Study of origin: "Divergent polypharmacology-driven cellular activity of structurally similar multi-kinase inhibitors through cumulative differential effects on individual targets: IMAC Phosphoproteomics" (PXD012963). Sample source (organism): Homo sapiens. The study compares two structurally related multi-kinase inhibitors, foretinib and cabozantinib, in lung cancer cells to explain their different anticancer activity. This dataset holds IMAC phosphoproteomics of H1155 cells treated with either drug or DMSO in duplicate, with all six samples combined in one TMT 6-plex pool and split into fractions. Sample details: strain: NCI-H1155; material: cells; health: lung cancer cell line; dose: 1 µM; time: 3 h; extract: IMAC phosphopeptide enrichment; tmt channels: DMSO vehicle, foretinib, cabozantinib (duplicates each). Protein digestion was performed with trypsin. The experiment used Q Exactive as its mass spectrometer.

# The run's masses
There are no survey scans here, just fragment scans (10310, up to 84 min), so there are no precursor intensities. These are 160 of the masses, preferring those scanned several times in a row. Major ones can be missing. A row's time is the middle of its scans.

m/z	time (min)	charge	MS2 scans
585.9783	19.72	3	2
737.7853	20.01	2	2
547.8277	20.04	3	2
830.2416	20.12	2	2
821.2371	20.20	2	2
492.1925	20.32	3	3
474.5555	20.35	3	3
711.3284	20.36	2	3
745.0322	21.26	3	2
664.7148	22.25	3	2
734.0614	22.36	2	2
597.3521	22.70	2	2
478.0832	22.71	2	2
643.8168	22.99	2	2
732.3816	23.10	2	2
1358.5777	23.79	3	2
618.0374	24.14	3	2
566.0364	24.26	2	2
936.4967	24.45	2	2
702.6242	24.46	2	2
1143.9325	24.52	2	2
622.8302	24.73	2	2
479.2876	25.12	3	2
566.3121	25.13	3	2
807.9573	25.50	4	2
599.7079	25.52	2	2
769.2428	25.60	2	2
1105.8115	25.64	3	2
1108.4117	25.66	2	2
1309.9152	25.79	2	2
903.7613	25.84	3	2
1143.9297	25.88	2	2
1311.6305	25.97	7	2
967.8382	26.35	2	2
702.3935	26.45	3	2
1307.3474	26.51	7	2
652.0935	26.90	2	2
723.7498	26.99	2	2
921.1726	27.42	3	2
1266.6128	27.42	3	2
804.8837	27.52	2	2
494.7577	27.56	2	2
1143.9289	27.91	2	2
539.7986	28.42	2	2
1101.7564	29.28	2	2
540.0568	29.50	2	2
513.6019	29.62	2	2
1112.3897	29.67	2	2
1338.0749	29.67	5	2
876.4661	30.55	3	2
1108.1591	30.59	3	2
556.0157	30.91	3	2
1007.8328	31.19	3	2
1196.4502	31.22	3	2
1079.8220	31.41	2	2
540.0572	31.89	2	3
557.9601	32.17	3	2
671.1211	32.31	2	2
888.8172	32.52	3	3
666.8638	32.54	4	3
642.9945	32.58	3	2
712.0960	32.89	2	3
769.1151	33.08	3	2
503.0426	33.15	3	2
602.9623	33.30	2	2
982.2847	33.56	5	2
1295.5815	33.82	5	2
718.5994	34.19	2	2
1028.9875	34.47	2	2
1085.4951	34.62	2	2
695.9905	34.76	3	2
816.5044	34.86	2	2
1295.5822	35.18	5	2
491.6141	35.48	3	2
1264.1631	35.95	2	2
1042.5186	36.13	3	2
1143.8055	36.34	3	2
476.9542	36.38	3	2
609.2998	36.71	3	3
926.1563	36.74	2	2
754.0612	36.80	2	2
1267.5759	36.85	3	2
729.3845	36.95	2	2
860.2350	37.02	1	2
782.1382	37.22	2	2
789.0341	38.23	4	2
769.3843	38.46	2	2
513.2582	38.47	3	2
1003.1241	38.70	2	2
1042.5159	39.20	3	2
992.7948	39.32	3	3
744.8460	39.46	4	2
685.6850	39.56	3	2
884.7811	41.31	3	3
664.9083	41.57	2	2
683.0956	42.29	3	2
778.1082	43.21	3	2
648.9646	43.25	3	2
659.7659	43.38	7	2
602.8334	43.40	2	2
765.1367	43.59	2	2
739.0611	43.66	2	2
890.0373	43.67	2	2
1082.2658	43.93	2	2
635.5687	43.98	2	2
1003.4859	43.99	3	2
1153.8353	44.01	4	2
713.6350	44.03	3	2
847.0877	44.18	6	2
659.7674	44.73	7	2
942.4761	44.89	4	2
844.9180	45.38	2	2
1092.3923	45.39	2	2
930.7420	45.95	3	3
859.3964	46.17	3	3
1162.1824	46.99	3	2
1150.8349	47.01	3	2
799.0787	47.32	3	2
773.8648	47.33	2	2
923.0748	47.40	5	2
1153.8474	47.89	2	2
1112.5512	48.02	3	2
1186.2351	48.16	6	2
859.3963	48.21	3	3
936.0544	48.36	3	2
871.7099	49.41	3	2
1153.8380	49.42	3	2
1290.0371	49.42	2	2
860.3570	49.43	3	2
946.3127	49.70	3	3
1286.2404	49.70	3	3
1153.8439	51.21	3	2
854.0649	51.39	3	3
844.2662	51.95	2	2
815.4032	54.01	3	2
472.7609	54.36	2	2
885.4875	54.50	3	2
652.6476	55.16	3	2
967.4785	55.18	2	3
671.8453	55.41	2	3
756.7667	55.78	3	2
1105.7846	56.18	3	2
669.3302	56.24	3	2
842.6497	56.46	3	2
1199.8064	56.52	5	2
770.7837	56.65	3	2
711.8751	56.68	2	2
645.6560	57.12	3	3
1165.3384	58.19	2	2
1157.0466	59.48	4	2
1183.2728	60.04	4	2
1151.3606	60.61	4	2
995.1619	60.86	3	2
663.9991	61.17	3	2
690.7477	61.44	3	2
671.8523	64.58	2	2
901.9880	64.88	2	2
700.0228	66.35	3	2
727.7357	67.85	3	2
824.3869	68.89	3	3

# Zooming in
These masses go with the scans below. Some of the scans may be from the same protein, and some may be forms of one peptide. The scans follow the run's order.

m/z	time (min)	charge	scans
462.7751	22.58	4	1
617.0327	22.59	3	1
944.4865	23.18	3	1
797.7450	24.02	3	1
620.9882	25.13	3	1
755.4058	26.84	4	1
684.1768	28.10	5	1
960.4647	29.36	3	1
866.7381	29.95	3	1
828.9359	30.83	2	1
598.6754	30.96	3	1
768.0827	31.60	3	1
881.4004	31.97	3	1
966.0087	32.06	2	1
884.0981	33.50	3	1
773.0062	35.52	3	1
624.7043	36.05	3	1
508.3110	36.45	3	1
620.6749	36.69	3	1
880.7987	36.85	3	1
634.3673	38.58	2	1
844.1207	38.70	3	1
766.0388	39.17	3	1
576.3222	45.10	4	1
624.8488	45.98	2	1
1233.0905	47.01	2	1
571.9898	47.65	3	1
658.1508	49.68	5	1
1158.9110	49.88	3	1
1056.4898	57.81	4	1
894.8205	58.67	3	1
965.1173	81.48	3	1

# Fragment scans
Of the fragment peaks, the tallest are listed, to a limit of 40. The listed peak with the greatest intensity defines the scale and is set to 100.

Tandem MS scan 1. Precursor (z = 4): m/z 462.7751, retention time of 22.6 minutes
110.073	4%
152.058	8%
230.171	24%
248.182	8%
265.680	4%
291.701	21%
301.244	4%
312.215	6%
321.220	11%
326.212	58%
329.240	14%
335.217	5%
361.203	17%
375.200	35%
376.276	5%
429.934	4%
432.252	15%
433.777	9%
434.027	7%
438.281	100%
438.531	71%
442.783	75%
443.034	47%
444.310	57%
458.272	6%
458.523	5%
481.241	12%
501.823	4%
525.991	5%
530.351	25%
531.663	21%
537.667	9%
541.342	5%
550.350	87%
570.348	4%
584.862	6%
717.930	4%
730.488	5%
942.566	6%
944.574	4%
Top hit: (+229.16)-VPRS(+79.97)PDK(+229.16)PGK(+229.16)
Certainty: very strong, 99%
Could also be: -
Fragment assignments: 438.281 prec-H3PO4++++ | 550.350 y(6)++ | 438.531 prec-H3PO4++++ isotope | 326.212 b(4)-H3PO4++ | 444.310 y(4)++ | 375.200 b(4)++ | 530.351 y(3) | 230.171 tag ion | 291.701 b(3)++ | 432.252 b(6)-H3PO4++ | 329.240 b(1) | 481.241 b(6)++ | 584.862 y(7)-H3PO4++ | 458.272 prec-H2O++++ | 376.276 y(1) | 458.523 prec-NH3++++ | 541.342 y(6)-H2O++ | 301.244 a(1) | 265.680 y(3)++ | 501.823 y(5)++ | 570.348 int. PDK(+229.16)

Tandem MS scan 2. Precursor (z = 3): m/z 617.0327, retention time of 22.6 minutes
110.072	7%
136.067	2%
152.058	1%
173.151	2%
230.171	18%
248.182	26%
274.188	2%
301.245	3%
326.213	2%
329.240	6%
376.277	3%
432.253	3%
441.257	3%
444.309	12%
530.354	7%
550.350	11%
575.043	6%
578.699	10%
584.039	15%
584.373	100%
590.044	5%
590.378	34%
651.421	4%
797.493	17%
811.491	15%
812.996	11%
Top hit: (+229.16)-VPRS(+79.97)PDK(+229.16)PGK(+229.16) isolated at M+1
Certainty: very strong, 99%
Could also be: -
Fragment assignments: 584.373 prec-H3PO4+++ isotope | 230.171 tag ion | 584.039 prec-H3PO4+++ | 444.309 y(4)++ | 550.350 y(6)++ | 530.354 y(3) | 329.240 b(1) | 651.421 b(4)-H3PO4 | 376.277 y(1) | 432.253 b(6)-H3PO4++ | 301.245 a(1) | 326.213 b(4)-H3PO4++

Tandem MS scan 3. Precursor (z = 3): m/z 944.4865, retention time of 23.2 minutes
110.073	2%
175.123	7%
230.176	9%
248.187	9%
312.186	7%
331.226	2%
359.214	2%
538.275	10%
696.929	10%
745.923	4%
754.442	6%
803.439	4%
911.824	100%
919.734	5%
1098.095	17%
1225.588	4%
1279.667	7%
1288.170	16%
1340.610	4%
Top hit: (+229.16)-ETGLSYTEDDK(+229.16)K(+229.16)AS(+79.97)PEHR isolated at M+1
Certainty: strong, 90%
Could also be: -
Fragment assignments: 1098.095 b(14)-H3PO4++ | 538.275 y(4) | 696.929 y(8)-H3PO4++ | 1279.667 b(17)-H3PO4++ | 175.123 y(1) | 754.442 y(9)-H3PO4++ | 1340.610 b(10) | 1225.588 b(9) | 745.923 y(8)++ | 803.439 y(9)++ | 359.214 b(1) | 110.073 immonium H

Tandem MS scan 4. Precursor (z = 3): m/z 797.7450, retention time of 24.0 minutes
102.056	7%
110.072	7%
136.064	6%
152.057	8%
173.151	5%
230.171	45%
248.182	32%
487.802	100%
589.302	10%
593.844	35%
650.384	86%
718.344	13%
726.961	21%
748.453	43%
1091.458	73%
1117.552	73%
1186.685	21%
Top hit: (+229.16)-TEEEEEDLPDAQTAAK(+229.16)R isolated at M+1
Certainty: strong, 90%
Could also be: -
Fragment assignments: 487.802 y(7)++ | 650.384 y(10)++ | 1091.458 b(7) | 230.171 tag ion | 593.844 y(9)++ | 1186.685 y(9) | 718.344 b(4) | 589.302 b(3) | 102.056 immonium E

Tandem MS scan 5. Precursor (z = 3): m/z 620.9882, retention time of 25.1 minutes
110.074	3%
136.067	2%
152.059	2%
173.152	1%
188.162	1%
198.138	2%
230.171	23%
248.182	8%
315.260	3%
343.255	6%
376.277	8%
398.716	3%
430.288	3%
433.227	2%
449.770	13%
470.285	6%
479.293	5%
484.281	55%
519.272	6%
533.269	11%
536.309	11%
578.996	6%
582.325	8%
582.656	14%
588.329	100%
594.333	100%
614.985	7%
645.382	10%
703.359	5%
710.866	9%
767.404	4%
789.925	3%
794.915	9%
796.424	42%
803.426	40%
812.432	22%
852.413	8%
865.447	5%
Top hit: (+229.16)-LSSAGPRS(+79.97)PYC(+57.02)K(+229.16)
Certainty: very strong, 99%
Could also be: -
Fragment assignments: 588.329 prec-H3PO4+++ | 484.281 b(8)-H3PO4++ | 796.424 y(4) | 230.171 tag ion | 449.770 b(7)++ | 536.309 y(2) | 533.269 b(8)++ | 645.382 b(5) | 710.866 y(11)-H3PO4++ | 376.277 y(1) | 614.985 prec-H2O+++ | 343.255 b(1) | 865.447 y(5)-H3PO4 | 315.260 a(1) | 398.716 y(4)++ | 430.288 b(2) | 433.227 y(5)-H3PO4++

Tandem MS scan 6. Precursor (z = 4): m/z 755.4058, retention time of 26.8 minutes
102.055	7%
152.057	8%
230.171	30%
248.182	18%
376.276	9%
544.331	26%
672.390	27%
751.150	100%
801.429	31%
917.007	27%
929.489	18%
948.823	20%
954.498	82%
Top hit: (+229.16)-NSLQEQQEEEEEARK(+229.16)NLEK(+229.16)
Certainty: strong, 90%
Could also be: -
Fragment assignments: 751.150 prec-NH3++++ | 801.429 b(5) | 230.171 tag ion | 672.390 b(4) | 917.007 y(11)++ | 544.331 b(3) | 929.489 b(6) | 376.276 y(1) | 102.055 immonium E

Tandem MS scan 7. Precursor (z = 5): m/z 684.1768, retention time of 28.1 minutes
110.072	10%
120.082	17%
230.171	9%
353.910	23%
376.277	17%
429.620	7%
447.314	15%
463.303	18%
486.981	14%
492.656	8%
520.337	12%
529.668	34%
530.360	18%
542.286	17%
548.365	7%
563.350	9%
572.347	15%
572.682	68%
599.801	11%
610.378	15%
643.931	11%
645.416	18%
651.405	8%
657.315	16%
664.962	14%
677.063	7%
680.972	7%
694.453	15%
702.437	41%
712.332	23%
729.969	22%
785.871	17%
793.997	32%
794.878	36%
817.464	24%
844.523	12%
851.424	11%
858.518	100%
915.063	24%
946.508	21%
Top hit: (+229.16)-K(+229.16)K(+229.16)DQVTAQEIFQDN(+0.98)HEDGPTAK(+229.16)
Certainty: strong, 85%
Could also be: (+229.16)-K(+229.16)K(+229.16)DQVTAQEIFQDNHEDGPTAK(+229.16) isolated at M+1 (very weak, 10%)
Either deamidation, or the instrument picked a heavier isotope.
Fragment assignments (first sequence): 858.518 b(9)++ | 572.682 b(9)+++ | 702.437 y(5) | 794.878 y(12)++ | 529.668 b(8)+++ | 793.997 b(8)++ | 817.464 y(6) | 915.063 b(10)++ | 353.910 b(3)+++ | 712.332 y(11)-H2O++ | 729.969 b(7)++ | 946.508 y(7) | 645.416 y(4) | 530.360 b(3)++ | 463.303 b(6)+++ | 376.277 y(1) | 542.286 y(8)++ | 120.082 immonium F | 785.871 y(12)-H2O++ | 657.315 y(10)++ | 610.378 b(10)+++ | 447.314 y(2) | 694.453 b(6)++ | 486.981 b(7)+++ | 599.801 y(9)++ | 851.424 y(13)++ | 643.931 b(5)++ | 110.072 immonium H | 230.171 tag ion | 429.620 b(5)+++ | 548.365 y(3)

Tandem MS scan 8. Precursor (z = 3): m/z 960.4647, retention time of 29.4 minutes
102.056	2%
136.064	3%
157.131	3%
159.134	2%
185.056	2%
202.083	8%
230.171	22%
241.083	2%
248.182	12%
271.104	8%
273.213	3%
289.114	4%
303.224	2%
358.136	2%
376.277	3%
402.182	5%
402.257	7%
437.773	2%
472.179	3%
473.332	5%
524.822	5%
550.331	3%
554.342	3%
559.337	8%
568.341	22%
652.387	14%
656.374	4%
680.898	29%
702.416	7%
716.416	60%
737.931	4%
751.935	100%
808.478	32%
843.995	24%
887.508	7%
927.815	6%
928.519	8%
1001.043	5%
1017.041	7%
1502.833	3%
Top hit: (+229.16)-K(+229.16)SVSTSSPAGAAIASTSGASNNSSS(+79.97)N isolated at M+1
Certainty: weak, 40%
Could also be: (+229.16)-K(+229.16)SVSTSSPAGAAIASTSGASNNSS(+79.97)SN isolated at M+1 (very weak, 15%); (+229.16)-K(+229.16)SVSTSSPAGAAIASTS(+79.97)GASNNSSSN isolated at M+1 (very weak, 10%); (+229.16)-K(+229.16)SVSTSSPAGAAIASTSGAS(+79.97)NNSSSN isolated at M+1 (very weak, 10%)
Same sequence; the site is what is uncertain.
Fragment assignments (first sequence): 751.935 b(12)++ | 716.416 b(11)++ | 808.478 b(13)++ | 680.898 b(10)++ | 843.995 b(14)++ | 230.171 tag ion | 568.341 b(7)++ | 652.387 b(9)++ | 202.083 y(2)-H3PO4 | 559.337 b(7)-H2O++ | 887.508 b(15)++ | 524.822 b(6)++ | 289.114 y(3)-H3PO4

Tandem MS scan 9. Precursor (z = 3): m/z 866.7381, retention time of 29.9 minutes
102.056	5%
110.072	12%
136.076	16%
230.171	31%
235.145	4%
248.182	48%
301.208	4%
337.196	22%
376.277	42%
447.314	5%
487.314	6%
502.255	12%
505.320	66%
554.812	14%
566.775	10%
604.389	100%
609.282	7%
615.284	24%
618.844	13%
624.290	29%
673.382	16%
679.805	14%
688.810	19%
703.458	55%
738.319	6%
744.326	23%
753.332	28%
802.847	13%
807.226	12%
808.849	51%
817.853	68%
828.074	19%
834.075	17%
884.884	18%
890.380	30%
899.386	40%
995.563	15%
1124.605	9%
Top hit: (+229.16)-RTADSSSS(+79.97)EDEEEYVVEK(+229.16)
Certainty: weak, 45%
Could also be: (+229.16)-RTADSSS(+79.97)SEDEEEYVVEK(+229.16) (very weak, 25%); (+229.16)-RTADSS(+79.97)SSEDEEEYVVEK(+229.16) (very weak, 20%); (+229.16)-RTADS(+79.97)SSSEDEEEYVVEK(+229.16) (very weak, 15%)
Same sequence; the site is what is uncertain.
Fragment assignments (first sequence): 604.389 y(3) | 817.853 b(13)-H3PO4++ | 505.320 y(2) | 703.458 y(4) | 376.277 y(1) | 899.386 b(14)-H3PO4++ | 230.171 tag ion | 624.290 b(10)-H3PO4++ | 753.332 b(12)-H3PO4++ | 337.196 b(4)++ | 688.810 b(11)-H3PO4++ | 834.075 prec-H3PO4+++ | 673.382 b(4) | 136.076 immonium Y | 995.563 y(6) | 502.255 b(8)-H3PO4++ | 566.775 b(9)-H3PO4++ | 1124.605 y(7) | 738.319 y(17)+++ | 102.056 immonium E

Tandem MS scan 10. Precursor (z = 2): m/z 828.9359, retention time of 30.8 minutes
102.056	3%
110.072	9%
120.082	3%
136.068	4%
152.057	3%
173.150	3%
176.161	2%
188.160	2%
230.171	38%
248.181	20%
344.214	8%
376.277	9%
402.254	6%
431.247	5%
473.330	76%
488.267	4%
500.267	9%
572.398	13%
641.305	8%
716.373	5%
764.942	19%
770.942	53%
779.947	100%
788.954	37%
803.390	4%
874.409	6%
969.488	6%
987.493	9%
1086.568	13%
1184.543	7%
Top hit: (+229.16)-NSS(+79.97)SESAIVPK(+229.16)
Certainty: weak, 55%
Could also be: (+229.16)-NSSSES(+79.97)AIVPK(+229.16) (very weak, 25%); (+229.16)-NSSS(+79.97)ESAIVPK(+229.16) (very weak, 15%)
Same sequence; the site is what is uncertain.
Fragment assignments (first sequence): 779.947 prec-H3PO4++ | 473.330 y(2) | 230.171 tag ion | 1086.568 b(9)-H3PO4 | 572.398 y(3) | 987.493 b(8)-H3PO4 | 376.277 y(1) | 500.267 b(3)-H3PO4 | 344.214 b(1) | 1184.543 b(9) | 874.409 b(7)-H3PO4 | 431.247 b(2) | 102.056 immonium E

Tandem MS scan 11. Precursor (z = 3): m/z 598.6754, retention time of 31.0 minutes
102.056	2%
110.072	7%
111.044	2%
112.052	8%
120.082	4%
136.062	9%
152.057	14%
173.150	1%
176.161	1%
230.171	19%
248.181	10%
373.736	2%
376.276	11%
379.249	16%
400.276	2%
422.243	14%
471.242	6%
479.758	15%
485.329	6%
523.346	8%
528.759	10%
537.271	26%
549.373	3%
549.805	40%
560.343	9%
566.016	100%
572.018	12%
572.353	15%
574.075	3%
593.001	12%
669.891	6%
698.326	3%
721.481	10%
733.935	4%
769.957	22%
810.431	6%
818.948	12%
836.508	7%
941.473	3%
Top hit: (+229.16)-RRWDDDVVFK(+229.16)
Certainty: very strong, 99%
Could also be: -
Fragment assignments: 537.271 b(6)++ | 230.171 tag ion | 479.758 b(5)++ | 422.243 b(4)++ | 593.001 prec-NH3+++ | 376.276 y(1) | 721.481 y(4) | 528.759 b(6)-NH3++ | 523.346 y(2) | 836.508 y(5) | 471.242 b(5)-NH3++ | 120.082 immonium F | 941.473 b(5)-NH3

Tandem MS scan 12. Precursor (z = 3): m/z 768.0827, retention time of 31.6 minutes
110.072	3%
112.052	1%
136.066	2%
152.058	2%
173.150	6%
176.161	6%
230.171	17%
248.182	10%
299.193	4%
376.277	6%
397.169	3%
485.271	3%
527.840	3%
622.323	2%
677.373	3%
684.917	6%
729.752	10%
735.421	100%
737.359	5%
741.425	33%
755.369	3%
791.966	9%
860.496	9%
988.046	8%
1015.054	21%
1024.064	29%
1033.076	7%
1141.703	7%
Top hit: (+229.16)-S(+79.97)WHDVQVSSAYK(+229.16)K(+229.16)
Certainty: very strong, 99%
Could also be: -
Fragment assignments: 735.421 prec-H3PO4+++ | 230.171 tag ion | 860.496 y(11)++ | 791.966 y(10)++ | 1141.703 y(6) | 684.917 y(8)++ | 376.277 y(1) | 737.359 b(4)-H3PO4 | 110.072 immonium H | 485.271 b(2)-H3PO4 | 397.169 b(1) | 527.840 y(5)++

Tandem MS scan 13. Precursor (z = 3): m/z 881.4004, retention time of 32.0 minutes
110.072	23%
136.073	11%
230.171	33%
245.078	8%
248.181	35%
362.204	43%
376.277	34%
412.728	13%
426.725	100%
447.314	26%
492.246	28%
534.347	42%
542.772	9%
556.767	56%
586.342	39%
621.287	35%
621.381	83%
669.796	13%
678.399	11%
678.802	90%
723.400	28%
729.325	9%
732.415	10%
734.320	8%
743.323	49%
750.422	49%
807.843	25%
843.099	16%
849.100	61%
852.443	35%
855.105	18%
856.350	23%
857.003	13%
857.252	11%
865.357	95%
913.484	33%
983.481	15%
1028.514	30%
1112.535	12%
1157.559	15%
Top hit: (+229.16)-GLGEHEMEEDEEDYESSAK(+229.16)
Certainty: very strong, 99%
Could also be: -
Fragment assignments: 426.725 b(6)++ | 865.357 b(13)++ | 678.802 b(10)++ | 621.381 y(4) | 556.767 b(8)++ | 750.422 y(5) | 743.323 b(11)++ | 362.204 b(5)++ | 534.347 y(3) | 586.342 b(4) | 852.443 b(6) | 621.287 b(9)++ | 376.277 y(1) | 913.484 y(6) | 230.171 tag ion | 1028.514 y(7) | 492.246 b(7)++ | 723.400 b(5) | 447.314 y(2) | 807.843 b(12)++ | 856.350 b(13)-H2O++ | 110.072 immonium H | 983.481 b(7) | 1157.559 y(8) | 669.796 b(10)-H2O++ | 1112.535 b(8) | 732.415 y(5)-H2O | 734.320 b(11)-H2O++ | 245.078 int. ED

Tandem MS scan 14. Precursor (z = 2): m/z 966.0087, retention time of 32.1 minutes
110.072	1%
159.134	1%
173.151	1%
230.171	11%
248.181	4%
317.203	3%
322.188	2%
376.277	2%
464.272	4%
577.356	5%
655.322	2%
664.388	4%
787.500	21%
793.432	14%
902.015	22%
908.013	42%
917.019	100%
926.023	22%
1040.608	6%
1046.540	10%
Top hit: (+229.16)-SFLSEPSS(+79.97)PGRTK(+229.16)
Certainty: strong, 85%
Could also be: (+229.16)-SFLSEPS(+79.97)SPGRTK(+229.16) (very weak, 10%)
Same sequence; the site is what is uncertain.
Fragment assignments (first sequence): 917.019 prec-H3PO4++ | 787.500 y(5) | 793.432 b(5) | 230.171 tag ion | 1046.540 b(8)-H3PO4 | 1040.608 y(8)-H3PO4 | 577.356 b(3) | 464.272 b(2) | 664.388 b(4) | 317.203 b(1) | 376.277 y(1)

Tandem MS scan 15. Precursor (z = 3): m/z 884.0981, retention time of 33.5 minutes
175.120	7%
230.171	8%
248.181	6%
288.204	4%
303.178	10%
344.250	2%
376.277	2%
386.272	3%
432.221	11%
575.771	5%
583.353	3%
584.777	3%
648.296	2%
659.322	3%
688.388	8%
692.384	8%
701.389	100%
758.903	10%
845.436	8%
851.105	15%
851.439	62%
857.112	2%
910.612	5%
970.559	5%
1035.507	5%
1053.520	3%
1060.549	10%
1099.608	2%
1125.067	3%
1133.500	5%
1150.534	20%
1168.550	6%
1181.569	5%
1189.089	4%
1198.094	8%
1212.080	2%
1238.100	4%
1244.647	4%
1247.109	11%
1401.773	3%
Top hit: (+229.16)-RQSSS(+79.97)YDDPWK(+229.16)ITDEQR isolated at M+1
Certainty: moderate, 70%
Could also be: (+229.16)-RQS(+79.97)SSYDDPWK(+229.16)ITDEQR isolated at M+1 (very weak, 20%); (+229.16)-RQSS(+79.97)SYDDPWK(+229.16)ITDEQR isolated at M+1 (very weak, 10%)
Same sequence; the site is what is uncertain.
Fragment assignments (first sequence): 701.389 y(9)++ | 851.439 prec-H3PO4+++ isotope | 1150.534 b(8)-H3PO4 | 851.105 prec-H3PO4+++ | 432.221 y(3) | 303.178 y(2) | 758.903 y(10)++ | 1060.549 b(14)-H3PO4++ | 692.384 y(9)-H2O++ | 230.171 tag ion | 175.120 y(1) | 1035.507 b(7)-H3PO4 | 575.771 b(8)-H3PO4++ | 970.559 int. PWK(+229.16)ITD | 1189.089 b(16)-H3PO4++ | 583.353 b(3)-H2O | 1125.067 b(15)-H3PO4++ | 1401.773 y(9) | 386.272 b(1) | 648.296 y(5)

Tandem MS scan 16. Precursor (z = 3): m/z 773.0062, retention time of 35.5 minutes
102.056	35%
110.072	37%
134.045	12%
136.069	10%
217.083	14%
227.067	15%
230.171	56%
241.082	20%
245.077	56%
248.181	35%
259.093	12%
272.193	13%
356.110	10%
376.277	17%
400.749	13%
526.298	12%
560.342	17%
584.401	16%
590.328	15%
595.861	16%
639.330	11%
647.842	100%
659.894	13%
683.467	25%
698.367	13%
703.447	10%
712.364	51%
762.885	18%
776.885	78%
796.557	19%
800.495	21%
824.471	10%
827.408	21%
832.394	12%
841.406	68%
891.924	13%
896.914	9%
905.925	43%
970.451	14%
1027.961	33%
Top hit: (+229.16)-RYFQINQDEEEEEDED
Certainty: very strong, 99%
Could also be: -
Fragment assignments: 647.842 b(8)++ | 776.885 b(10)++ | 841.406 b(11)++ | 230.171 tag ion | 245.077 y(2)-H2O | 712.364 b(9)++ | 905.925 b(12)++ | 102.056 immonium E | 1027.961 b(14)++ | 241.082 int. EE-H2O | 590.328 b(7)++ | 970.451 b(13)++ | 134.045 y(1) | 832.394 b(11)-H2O++ | 526.298 b(6)++ | 259.093 int. EE | 639.330 b(8)-NH3++ | 824.471 b(4) | 896.914 b(12)-H2O++

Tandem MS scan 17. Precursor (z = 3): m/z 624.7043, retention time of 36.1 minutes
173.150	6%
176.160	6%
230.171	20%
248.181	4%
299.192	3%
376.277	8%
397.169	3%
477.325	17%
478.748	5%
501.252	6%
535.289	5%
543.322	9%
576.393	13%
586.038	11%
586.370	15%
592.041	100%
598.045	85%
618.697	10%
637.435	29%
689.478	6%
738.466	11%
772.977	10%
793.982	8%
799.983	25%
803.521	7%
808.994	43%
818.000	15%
Top hit: (+229.16)-S(+79.97)SDK(+229.16)LNLVTK(+229.16)
Certainty: strong, 95%
Could also be: (+229.16)-SS(+79.97)DK(+229.16)LNLVTK(+229.16) (very weak, 5%)
Same sequence; the site is what is uncertain.
Fragment assignments (first sequence): 592.041 prec-H3PO4+++ | 637.435 y(7)++ | 230.171 tag ion | 477.325 y(2) | 576.393 y(3) | 738.466 y(9)++ | 618.697 prec-H2O+++ | 543.322 b(6)-H3PO4++ | 376.277 y(1) | 803.521 y(5) | 501.252 b(3)-H3PO4 | 689.478 y(4) | 535.289 b(5)++ | 478.748 b(4)++ | 397.169 b(1)

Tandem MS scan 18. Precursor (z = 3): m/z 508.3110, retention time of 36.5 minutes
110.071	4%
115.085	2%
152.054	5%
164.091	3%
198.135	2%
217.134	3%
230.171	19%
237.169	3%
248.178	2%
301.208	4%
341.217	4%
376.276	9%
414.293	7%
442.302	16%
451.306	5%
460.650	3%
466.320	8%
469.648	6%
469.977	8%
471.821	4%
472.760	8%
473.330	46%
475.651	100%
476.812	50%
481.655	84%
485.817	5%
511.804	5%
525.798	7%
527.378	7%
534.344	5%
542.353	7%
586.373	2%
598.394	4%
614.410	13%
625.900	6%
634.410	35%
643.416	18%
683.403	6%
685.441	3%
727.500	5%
Top hit: (+229.16)-ALLSLRS(+79.97)PK(+229.16)
Certainty: very strong, 99%
Could also be: -
Fragment assignments: 475.651 prec-H3PO4+++ | 476.812 b(7)-H3PO4++ | 473.330 y(2) | 230.171 tag ion | 442.302 b(6)++ | 614.410 b(4) | 376.276 y(1) | 527.378 b(3) | 542.353 y(3)-H3PO4 | 414.293 b(2) | 525.798 b(7)++ | 727.500 b(5) | 301.208 b(1) | 237.169 y(2)++

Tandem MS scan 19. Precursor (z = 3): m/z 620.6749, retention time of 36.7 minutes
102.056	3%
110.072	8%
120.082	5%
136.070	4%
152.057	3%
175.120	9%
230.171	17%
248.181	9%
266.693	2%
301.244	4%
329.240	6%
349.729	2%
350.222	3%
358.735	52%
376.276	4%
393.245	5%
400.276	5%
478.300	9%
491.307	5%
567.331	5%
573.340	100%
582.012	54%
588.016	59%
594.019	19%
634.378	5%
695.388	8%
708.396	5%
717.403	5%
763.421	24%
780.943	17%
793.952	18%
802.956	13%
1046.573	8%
Top hit: (+229.16)-VAFSEITS(+79.97)PSK(+229.16)R
Certainty: strong, 85%
Could also be: (+229.16)-VAFSEITSPS(+79.97)K(+229.16)R (very weak, 10%)
Same sequence; the site is what is uncertain.
Fragment assignments (first sequence): 588.016 prec-H3PO4+++ | 358.735 y(4)++ | 763.421 b(5) | 230.171 tag ion | 175.120 y(1) | 1046.573 b(8)-H3PO4 | 329.240 b(1) | 400.276 b(2) | 120.082 immonium F | 634.378 b(4) | 717.403 y(11)-H3PO4++ | 393.245 y(5)-H3PO4++ | 301.244 a(1) | 350.222 y(4)-NH3++ | 102.056 immonium E | 349.729 y(4)-H2O++ | 266.693 y(2)++

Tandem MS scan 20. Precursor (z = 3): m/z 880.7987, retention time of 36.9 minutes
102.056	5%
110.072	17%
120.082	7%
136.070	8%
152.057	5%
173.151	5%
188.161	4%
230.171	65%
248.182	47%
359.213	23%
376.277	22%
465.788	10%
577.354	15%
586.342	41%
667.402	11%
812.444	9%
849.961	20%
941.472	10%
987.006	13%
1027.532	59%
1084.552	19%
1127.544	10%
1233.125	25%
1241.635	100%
Top hit: (+229.16)-ELNPEEGEMVEEK(+229.16)YQK(+229.16) isolated at M+1
Certainty: very strong, 99%
Could also be: -
Fragment assignments: 230.171 tag ion | 1027.532 y(13)++ | 586.342 b(3) | 359.213 b(1) | 376.277 y(1) | 849.961 y(10)++ | 1084.552 y(14)++ | 577.354 y(5)++ | 987.006 b(13)++ | 667.402 y(3) | 941.472 b(6) | 1127.544 b(8) | 812.444 b(5) | 102.056 immonium E

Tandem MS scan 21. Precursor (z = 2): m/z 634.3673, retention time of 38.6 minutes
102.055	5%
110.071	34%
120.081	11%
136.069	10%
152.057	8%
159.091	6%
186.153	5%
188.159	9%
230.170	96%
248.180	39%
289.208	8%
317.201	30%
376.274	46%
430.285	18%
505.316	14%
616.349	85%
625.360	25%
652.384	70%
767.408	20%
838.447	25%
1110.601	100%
Top hit: (+229.16)-SLADFEK(+229.16)
Certainty: very strong, 99%
Could also be: -
Fragment assignments: 230.170 tag ion | 616.349 b(4) | 652.384 y(3) | 376.274 y(1) | 317.201 b(1) | 625.360 prec-H2O++ | 838.447 y(5) | 767.408 y(4) | 430.285 b(2) | 505.316 y(2) | 120.081 immonium F | 289.208 a(1) | 102.055 immonium E

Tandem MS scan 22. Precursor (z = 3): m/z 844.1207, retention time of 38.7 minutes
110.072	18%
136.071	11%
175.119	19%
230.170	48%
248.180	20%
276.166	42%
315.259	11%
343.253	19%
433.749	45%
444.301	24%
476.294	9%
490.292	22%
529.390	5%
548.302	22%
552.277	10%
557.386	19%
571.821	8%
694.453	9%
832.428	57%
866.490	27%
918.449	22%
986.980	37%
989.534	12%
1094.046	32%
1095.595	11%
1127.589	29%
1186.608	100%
Top hit: (+229.16)-LTIHGDLYYEGK(+229.16)EFETR isolated at M+1
Certainty: very strong, 99%
Could also be: -
Fragment assignments: 832.428 y(11)++ | 230.170 tag ion | 433.749 b(6)++ | 276.166 y(2) | 986.980 y(14)++ | 1094.046 y(16)++ | 1127.589 b(15)++ | 866.490 b(6) | 444.301 b(2) | 548.302 y(7)++ | 490.292 b(7)++ | 918.449 y(13)++ | 557.386 b(3) | 343.253 b(1) | 175.119 y(1) | 110.072 immonium H | 989.534 b(13)++ | 315.259 a(1) | 1095.595 y(7) | 552.277 y(4) | 571.821 b(8)++ | 529.390 a(3)

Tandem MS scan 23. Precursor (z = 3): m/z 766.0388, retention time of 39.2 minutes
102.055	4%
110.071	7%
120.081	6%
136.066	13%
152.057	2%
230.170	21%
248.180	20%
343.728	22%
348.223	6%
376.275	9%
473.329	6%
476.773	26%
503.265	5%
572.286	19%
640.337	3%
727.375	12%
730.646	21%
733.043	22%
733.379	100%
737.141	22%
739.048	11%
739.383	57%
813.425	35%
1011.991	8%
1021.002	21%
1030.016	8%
Top hit: (+229.16)-GSES(+79.97)PNSFLDQEYRK(+229.16) isolated at M+1
Certainty: strong, 85%
Could also be: -
Fragment assignments: 733.379 prec-H3PO4+++ isotope | 813.425 y(11)++ | 476.773 y(5)++ | 733.043 prec-H3PO4+++ | 230.170 tag ion | 572.286 b(4)-H3PO4 | 376.275 y(1) | 348.223 y(3)++ | 120.081 immonium F | 503.265 b(3) | 102.055 immonium E

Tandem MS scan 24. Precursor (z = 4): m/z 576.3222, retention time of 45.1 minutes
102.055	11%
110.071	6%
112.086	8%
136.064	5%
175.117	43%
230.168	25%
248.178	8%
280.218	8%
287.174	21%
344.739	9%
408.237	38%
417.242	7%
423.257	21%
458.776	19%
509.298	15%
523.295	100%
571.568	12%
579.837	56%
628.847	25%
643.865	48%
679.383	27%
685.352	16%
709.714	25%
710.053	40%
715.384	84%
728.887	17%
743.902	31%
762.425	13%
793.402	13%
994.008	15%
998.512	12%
Top hit: (+229.16)-K(+229.16)EEAEIQAELERLER isolated at M+1
Certainty: very strong, 99%
Could also be: -
Fragment assignments: 523.295 b(5)++ | 579.837 b(6)++ | 643.865 b(7)++ | 175.117 y(1) | 710.053 b(14)+++ isotope | 408.237 y(6)++ | 743.902 b(9)++ | 679.383 b(8)++ | 230.168 tag ion | 709.714 b(14)+++ | 628.847 y(10)++ | 423.257 b(3)++ | 287.174 y(4)++ | 458.776 b(4)++ | 728.887 y(12)++ | 685.352 y(5)-NH3 | 793.402 y(13)++ | 998.512 y(8)-NH3 | 571.568 prec-H2O++++ | 102.055 immonium E | 112.086 immonium R-NH3 | 417.242 y(3)

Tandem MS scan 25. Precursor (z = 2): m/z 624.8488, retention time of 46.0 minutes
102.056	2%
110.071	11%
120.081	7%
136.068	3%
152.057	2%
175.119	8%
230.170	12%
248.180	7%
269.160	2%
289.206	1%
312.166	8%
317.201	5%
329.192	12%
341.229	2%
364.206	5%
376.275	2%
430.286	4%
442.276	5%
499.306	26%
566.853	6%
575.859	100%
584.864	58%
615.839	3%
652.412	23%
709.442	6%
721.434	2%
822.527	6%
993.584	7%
Top hit: (+229.16)-SLS(+79.97)PILPGR
Certainty: very strong, 99%
Could also be: -
Fragment assignments: 575.859 prec-H3PO4++ | 499.306 b(3)-H3PO4 | 652.412 y(6) | 329.192 y(3) | 230.170 tag ion | 175.119 y(1) | 312.166 y(3)-NH3 | 709.442 b(5)-H3PO4 | 822.527 b(6)-H3PO4 | 317.201 b(1) | 442.276 y(4) | 430.286 b(2) | 615.839 prec-H2O++ | 721.434 y(7)-H3PO4 | 289.206 a(1)

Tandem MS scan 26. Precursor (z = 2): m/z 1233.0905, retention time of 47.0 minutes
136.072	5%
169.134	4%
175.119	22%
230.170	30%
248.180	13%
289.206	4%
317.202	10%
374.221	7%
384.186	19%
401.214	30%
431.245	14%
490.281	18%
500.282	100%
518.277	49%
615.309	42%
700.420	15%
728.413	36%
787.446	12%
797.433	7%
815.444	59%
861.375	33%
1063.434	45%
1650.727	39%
Top hit: (+229.16)-SGGSPLSPVIYDSDMDDVPER
Certainty: very strong, 99%
Could also be: -
Fragment assignments: 500.282 y(4) | 815.444 b(7) | 518.277 b(4) | 1063.434 y(9) | 615.309 y(5) | 1650.727 y(14) | 728.413 b(6) | 861.375 y(7) | 401.214 y(3) | 230.170 tag ion | 175.119 y(1) | 384.186 y(3)-NH3 | 490.281 a(4) | 700.420 a(6) | 431.245 b(3) | 787.446 a(7) | 317.202 b(1) | 374.221 b(2) | 797.433 b(7)-H2O | 289.206 a(1)

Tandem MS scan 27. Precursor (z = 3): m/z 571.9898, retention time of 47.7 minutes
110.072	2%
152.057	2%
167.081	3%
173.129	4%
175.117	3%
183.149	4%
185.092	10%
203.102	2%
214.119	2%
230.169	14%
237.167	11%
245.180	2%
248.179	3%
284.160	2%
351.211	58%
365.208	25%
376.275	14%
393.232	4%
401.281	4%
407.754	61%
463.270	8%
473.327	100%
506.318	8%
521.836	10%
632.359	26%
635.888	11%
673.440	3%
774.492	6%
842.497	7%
Top hit: (+229.16)-YLGS(+79.97)PITTVPK(+229.16)
Certainty: very strong, 99%
Could also be: -
Fragment assignments: 473.327 y(2) | 632.359 b(4)-H3PO4 | 230.169 tag ion | 376.275 y(1) | 237.167 y(2)++ | 185.092 int. TT-H2O | 506.318 b(2) | 842.497 b(6)-H3PO4 | 774.492 y(5) | 393.232 b(1) | 673.440 y(4) | 203.102 int. TT

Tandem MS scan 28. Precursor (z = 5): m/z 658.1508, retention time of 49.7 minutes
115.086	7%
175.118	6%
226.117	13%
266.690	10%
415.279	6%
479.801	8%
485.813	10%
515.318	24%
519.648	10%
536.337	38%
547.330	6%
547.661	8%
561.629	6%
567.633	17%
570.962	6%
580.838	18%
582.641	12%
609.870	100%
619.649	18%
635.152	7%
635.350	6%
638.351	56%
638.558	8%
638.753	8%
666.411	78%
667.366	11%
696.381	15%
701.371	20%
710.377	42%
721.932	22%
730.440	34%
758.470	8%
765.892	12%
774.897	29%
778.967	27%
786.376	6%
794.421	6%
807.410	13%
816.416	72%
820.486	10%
Top hit: (+229.16)-K(+229.16)IEEAMDGSET(+79.97)PQLFTVLPEK(+229.16)R isolated at M+1
Certainty: strong, 95%
Could also be: -
Fragment assignments: 609.870 y(8)++ | 666.411 y(9)++ | 816.416 b(11)-H3PO4++ | 638.351 b(7)++ | 710.377 b(9)++ | 536.337 y(7)++ | 730.440 y(10)++ | 774.897 b(10)++ | 778.967 y(11)++ | 515.318 b(5)++ | 721.932 y(10)-NH3++ | 701.371 b(9)-H2O++ | 580.838 b(6)++ | 226.117 int. PQ | 765.892 b(10)-H2O++ | 519.648 y(11)+++ | 485.813 y(6)++ | 266.690 y(2)++ | 820.486 y(12)-H3PO4++ | 479.801 b(4)++ | 758.470 y(4) | 175.118 y(1) | 415.279 b(3)++

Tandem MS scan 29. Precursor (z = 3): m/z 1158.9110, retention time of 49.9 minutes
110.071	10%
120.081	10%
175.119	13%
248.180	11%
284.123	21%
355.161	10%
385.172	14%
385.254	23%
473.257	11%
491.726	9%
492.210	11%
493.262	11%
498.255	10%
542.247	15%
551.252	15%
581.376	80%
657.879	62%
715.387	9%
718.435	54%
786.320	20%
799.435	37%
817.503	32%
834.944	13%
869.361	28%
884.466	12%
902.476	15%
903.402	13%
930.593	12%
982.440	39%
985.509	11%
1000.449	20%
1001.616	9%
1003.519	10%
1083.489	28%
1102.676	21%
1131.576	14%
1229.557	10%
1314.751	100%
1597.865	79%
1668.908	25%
Top hit: (+229.16)-S(+79.97)SSSQTLTQFDSNIAPADPDTAIVHPVPIR isolated at M+1
Certainty: weak, 40%
Could also be: (+229.16)-SSS(+79.97)SQTLTQFDSNIAPADPDTAIVHPVPIR isolated at M+1 (very weak, 25%); (+229.16)-SS(+79.97)SSQTLTQFDSNIAPADPDTAIVHPVPIR isolated at M+1 (very weak, 20%); (+229.16)-SSSS(+79.97)QTLTQFDSNIAPADPDTAIVHPVPIR isolated at M+1 (very weak, 10%)
Same sequence; the site is what is uncertain.
Fragment assignments (first sequence): 1314.751 y(12) | 581.376 y(5) | 1597.865 y(15) | 657.879 y(12)++ | 718.435 y(6) | 982.440 b(7)-H2O | 799.435 y(15)++ | 817.503 y(7) | 1083.489 b(8)-H2O | 869.361 b(6)-H2O | 1668.908 y(16) | 385.254 y(3) | 284.123 int. PAD | 1102.676 y(10) | 1000.449 b(7) | 786.320 b(5) | 902.476 b(7)-H3PO4 | 1131.576 b(9)-H3PO4 | 385.172 int. PDTA | 175.119 y(1) | 930.593 y(8) | 492.210 int. TQFD | 473.257 b(3)-H3PO4 | 1003.519 b(8)-H3PO4 | 1229.557 b(9) | 498.255 int. PDTAI | 355.161 int. APAD | 120.081 immonium F | 110.071 immonium H | 1001.616 y(9) | 715.387 y(13)++

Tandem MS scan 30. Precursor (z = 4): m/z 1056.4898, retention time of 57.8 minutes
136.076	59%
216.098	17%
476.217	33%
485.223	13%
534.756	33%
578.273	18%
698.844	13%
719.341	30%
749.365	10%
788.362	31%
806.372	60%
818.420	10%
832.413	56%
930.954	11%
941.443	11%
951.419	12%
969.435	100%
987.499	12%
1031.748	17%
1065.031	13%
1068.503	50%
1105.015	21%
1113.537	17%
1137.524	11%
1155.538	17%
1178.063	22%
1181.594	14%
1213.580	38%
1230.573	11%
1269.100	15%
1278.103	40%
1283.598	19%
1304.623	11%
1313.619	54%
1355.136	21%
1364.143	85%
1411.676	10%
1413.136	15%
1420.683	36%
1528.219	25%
Top hit: (+229.16)-SEGTDSYVSQLTAEAEDHLQS(+79.97)PNRDSLYTSMPNLR isolated at M+2
Certainty: very strong, 99%
Could also be: -
Fragment assignments: 969.435 b(7) | 1364.143 y(24)-H3PO4++ | 806.372 b(6) | 136.076 immonium Y | 832.413 y(14)++ | 1313.619 y(23)-H3PO4++ | 1068.503 b(8) | 1278.103 y(22)-H3PO4++ | 1213.580 y(21)-H3PO4++ | 1420.683 y(25)-H3PO4++ | 788.362 b(6)-H2O | 719.341 b(5) | 1528.219 y(27)-H3PO4++ | 1178.063 y(20)-H3PO4++ | 1105.015 y(18)++ | 1283.598 b(10) | 1155.538 b(9) | 216.098 int. SQ | 1113.537 y(19)-H3PO4++ | 1413.136 y(24)++ | 1181.594 y(10) | 951.419 b(7)-H2O | 987.499 y(17)-H3PO4++ | 1137.524 b(9)-H2O | 1230.573 b(21)-H3PO4++ | 930.954 y(16)-H3PO4++ | 941.443 a(7) | 818.420 y(7)

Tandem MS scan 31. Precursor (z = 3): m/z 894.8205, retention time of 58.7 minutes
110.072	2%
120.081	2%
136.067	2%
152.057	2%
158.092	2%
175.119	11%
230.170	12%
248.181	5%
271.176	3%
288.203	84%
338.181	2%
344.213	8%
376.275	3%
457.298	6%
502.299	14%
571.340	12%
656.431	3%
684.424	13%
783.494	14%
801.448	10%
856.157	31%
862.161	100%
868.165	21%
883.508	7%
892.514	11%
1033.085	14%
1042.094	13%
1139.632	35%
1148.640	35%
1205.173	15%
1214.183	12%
Top hit: (+229.16)-NLNLVSS(+79.97)TASIK(+229.16)DLADVDLR
Certainty: very weak, 30%
Could also be: (+229.16)-NLNLVSSTAS(+79.97)IK(+229.16)DLADVDLR (very weak, 25%); (+229.16)-NLNLVS(+79.97)STASIK(+229.16)DLADVDLR (very weak, 20%); (+229.16)-NLNLVSST(+79.97)ASIK(+229.16)DLADVDLR (very weak, 10%)
Same sequence; the site is what is uncertain.
Fragment assignments (first sequence): 862.161 prec-H3PO4+++ | 288.203 y(2) | 783.494 b(5) | 502.299 y(4) | 684.424 b(4) | 1042.094 b(16)-H3PO4++ | 230.170 tag ion | 571.340 b(3) | 175.119 y(1) | 892.514 b(13)-H3PO4++ | 801.448 y(7) | 344.213 b(1) | 457.298 b(2) | 656.431 a(4) | 271.176 y(2)-NH3 | 158.092 y(1)-NH3

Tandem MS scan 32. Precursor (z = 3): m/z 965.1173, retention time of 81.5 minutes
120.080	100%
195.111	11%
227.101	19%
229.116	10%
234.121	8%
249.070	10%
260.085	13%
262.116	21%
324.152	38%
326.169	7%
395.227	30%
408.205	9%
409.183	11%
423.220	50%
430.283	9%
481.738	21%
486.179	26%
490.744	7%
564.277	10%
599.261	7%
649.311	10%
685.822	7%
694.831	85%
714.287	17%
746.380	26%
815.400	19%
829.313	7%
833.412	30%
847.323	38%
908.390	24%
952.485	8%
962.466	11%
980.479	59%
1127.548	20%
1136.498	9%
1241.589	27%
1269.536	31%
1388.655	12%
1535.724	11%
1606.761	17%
Top hit: (+229.16)-C(+57.02)QLDK(+229.16)FIS(+79.97)SARMEAEDHC(+57.02)R isolated at M+2
Certainty: very weak, 25%
Could also be: (+229.16)-TAYSYFYEAFEGYDSIDS(+79.97)PK(+229.16) isolated at M+2 (very weak, 15%); (+229.16)-TAYSYFY(+79.97)EAFEGYDSIDSPK(+229.16) isolated at M+2 (very weak, 10%)
Fragment assignments (first sequence): 120.080 immonium F | 746.380 b(4)

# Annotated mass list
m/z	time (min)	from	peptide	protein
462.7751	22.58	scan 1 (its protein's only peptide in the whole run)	(+229.16)-VPRS(+79.97)PDK(+229.16)PGK(+229.16)	FOXA2 (rests on one peptide)
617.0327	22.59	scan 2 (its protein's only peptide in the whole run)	(+229.16)-VPRS(+79.97)PDK(+229.16)PGK(+229.16) isolated at M+1	FOXA2 (rests on one peptide)
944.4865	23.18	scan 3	(+229.16)-ETGLSYTEDDK(+229.16)K(+229.16)AS(+79.97)PEHR isolated at M+1	ORC1
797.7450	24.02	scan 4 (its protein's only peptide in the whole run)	(+229.16)-TEEEEEDLPDAQTAAK(+229.16)R isolated at M+1	RGS10 (rests on one peptide)
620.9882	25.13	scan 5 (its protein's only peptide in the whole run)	(+229.16)-LSSAGPRS(+79.97)PYC(+57.02)K(+229.16)	ATAD2 (rests on one peptide)
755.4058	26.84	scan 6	(+229.16)-NSLQEQQEEEEEARK(+229.16)NLEK(+229.16)	MYH10
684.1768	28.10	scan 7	(+229.16)-K(+229.16)K(+229.16)DQVTAQEIFQDN(+0.98)HEDGPTAK(+229.16)	XRCC5
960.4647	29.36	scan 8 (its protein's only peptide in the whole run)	(+229.16)-K(+229.16)SVSTSSPAGAAIASTSGASNNSSS(+79.97)N isolated at M+1 (only a guess)	TLK2, if the peptide is right (rests on one peptide)
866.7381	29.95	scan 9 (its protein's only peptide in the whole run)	(+229.16)-RTADSSSS(+79.97)EDEEEYVVEK(+229.16) (site uncertain)	CBX5 (rests on one peptide)
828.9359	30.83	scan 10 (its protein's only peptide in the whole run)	(+229.16)-NSS(+79.97)SESAIVPK(+229.16) (site uncertain)	VPS13D (rests on one peptide)
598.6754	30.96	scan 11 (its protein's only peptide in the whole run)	(+229.16)-RRWDDDVVFK(+229.16)	CWC15 (rests on one peptide)
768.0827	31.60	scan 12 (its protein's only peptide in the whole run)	(+229.16)-S(+79.97)WHDVQVSSAYK(+229.16)K(+229.16)	TPD52L2 (or a close relative) (rests on one peptide)
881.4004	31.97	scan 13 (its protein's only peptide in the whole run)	(+229.16)-GLGEHEMEEDEEDYESSAK(+229.16)	LNPEP (rests on one peptide)
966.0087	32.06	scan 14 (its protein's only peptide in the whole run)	(+229.16)-SFLSEPSS(+79.97)PGRTK(+229.16) (site uncertain)	VIRMA (rests on one peptide)
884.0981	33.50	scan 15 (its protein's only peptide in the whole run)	(+229.16)-RQSSS(+79.97)YDDPWK(+229.16)ITDEQR isolated at M+1 (site uncertain)	REPS1 (rests on one peptide)
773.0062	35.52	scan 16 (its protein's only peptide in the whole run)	(+229.16)-RYFQINQDEEEEEDED	RPL22 (rests on one peptide)
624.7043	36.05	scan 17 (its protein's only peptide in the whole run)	(+229.16)-S(+79.97)SDK(+229.16)LNLVTK(+229.16) (site uncertain)	WDR20 (rests on one peptide)
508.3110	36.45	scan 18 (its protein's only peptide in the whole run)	(+229.16)-ALLSLRS(+79.97)PK(+229.16)	MAGED2 (rests on one peptide)
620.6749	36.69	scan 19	(+229.16)-VAFSEITS(+79.97)PSK(+229.16)R (site uncertain)	ORC1
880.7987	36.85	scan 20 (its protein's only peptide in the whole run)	(+229.16)-ELNPEEGEMVEEK(+229.16)YQK(+229.16) isolated at M+1	MACF1 (rests on one peptide)
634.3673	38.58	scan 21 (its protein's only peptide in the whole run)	(+229.16)-SLADFEK(+229.16)	PSMD11 (rests on one peptide)
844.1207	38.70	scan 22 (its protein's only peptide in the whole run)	(+229.16)-LTIHGDLYYEGK(+229.16)EFETR isolated at M+1	SF3B2 (rests on one peptide)
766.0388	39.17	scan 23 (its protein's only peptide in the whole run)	(+229.16)-GSES(+79.97)PNSFLDQEYRK(+229.16) isolated at M+1	CNKSR2 (rests on one peptide)
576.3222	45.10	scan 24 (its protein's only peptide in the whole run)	(+229.16)-K(+229.16)EEAEIQAELERLER isolated at M+1	TLK2 (or a close relative) (rests on one peptide)
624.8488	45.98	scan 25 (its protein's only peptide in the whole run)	(+229.16)-SLS(+79.97)PILPGR	ARHGEF18 (rests on one peptide)
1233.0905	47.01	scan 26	(+229.16)-SGGSPLSPVIYDSDMDDVPER	SEZ6L2
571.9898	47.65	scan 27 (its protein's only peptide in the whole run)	(+229.16)-YLGS(+79.97)PITTVPK(+229.16)	CDC25C (rests on one peptide)
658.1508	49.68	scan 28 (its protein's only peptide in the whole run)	(+229.16)-K(+229.16)IEEAMDGSET(+79.97)PQLFTVLPEK(+229.16)R isolated at M+1	SF3B2 (rests on one peptide)
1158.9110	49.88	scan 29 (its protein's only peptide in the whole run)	(+229.16)-S(+79.97)SSSQTLTQFDSNIAPADPDTAIVHPVPIR isolated at M+1 (site uncertain)	REPS1 (rests on one peptide)
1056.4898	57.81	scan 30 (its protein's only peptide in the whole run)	(+229.16)-SEGTDSYVSQLTAEAEDHLQS(+79.97)PNRDSLYTSMPNLR isolated at M+2	ADGRL2 (rests on one peptide)
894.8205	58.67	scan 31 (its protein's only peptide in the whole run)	(+229.16)-NLNLVSS(+79.97)TASIK(+229.16)DLADVDLR (site uncertain)	ARHGAP35 (rests on one peptide)
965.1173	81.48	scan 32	(+229.16)-C(+57.02)QLDK(+229.16)FIS(+79.97)SARMEAEDHC(+57.02)R isolated at M+2 (only a guess)	-

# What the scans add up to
- Scans 3 and 19: 2 peptides of Origin recognition complex subunit 1 (ORC1, Q13415). These scans cover residues 266-277 and 298-315 of its 861 residues.
- Scans 15 and 29: 2 peptides of RalBP1-associated Eps domain-containing protein 1 (REPS1, Q96D71). These scans cover residues 270-286 and 428-457 of its 796 residues.
- Scans 22 and 28: 2 peptides of Splicing factor 3B subunit 2 (SF3B2, Q13435). These scans cover residues 584-600 and 770-791 of its 895 residues.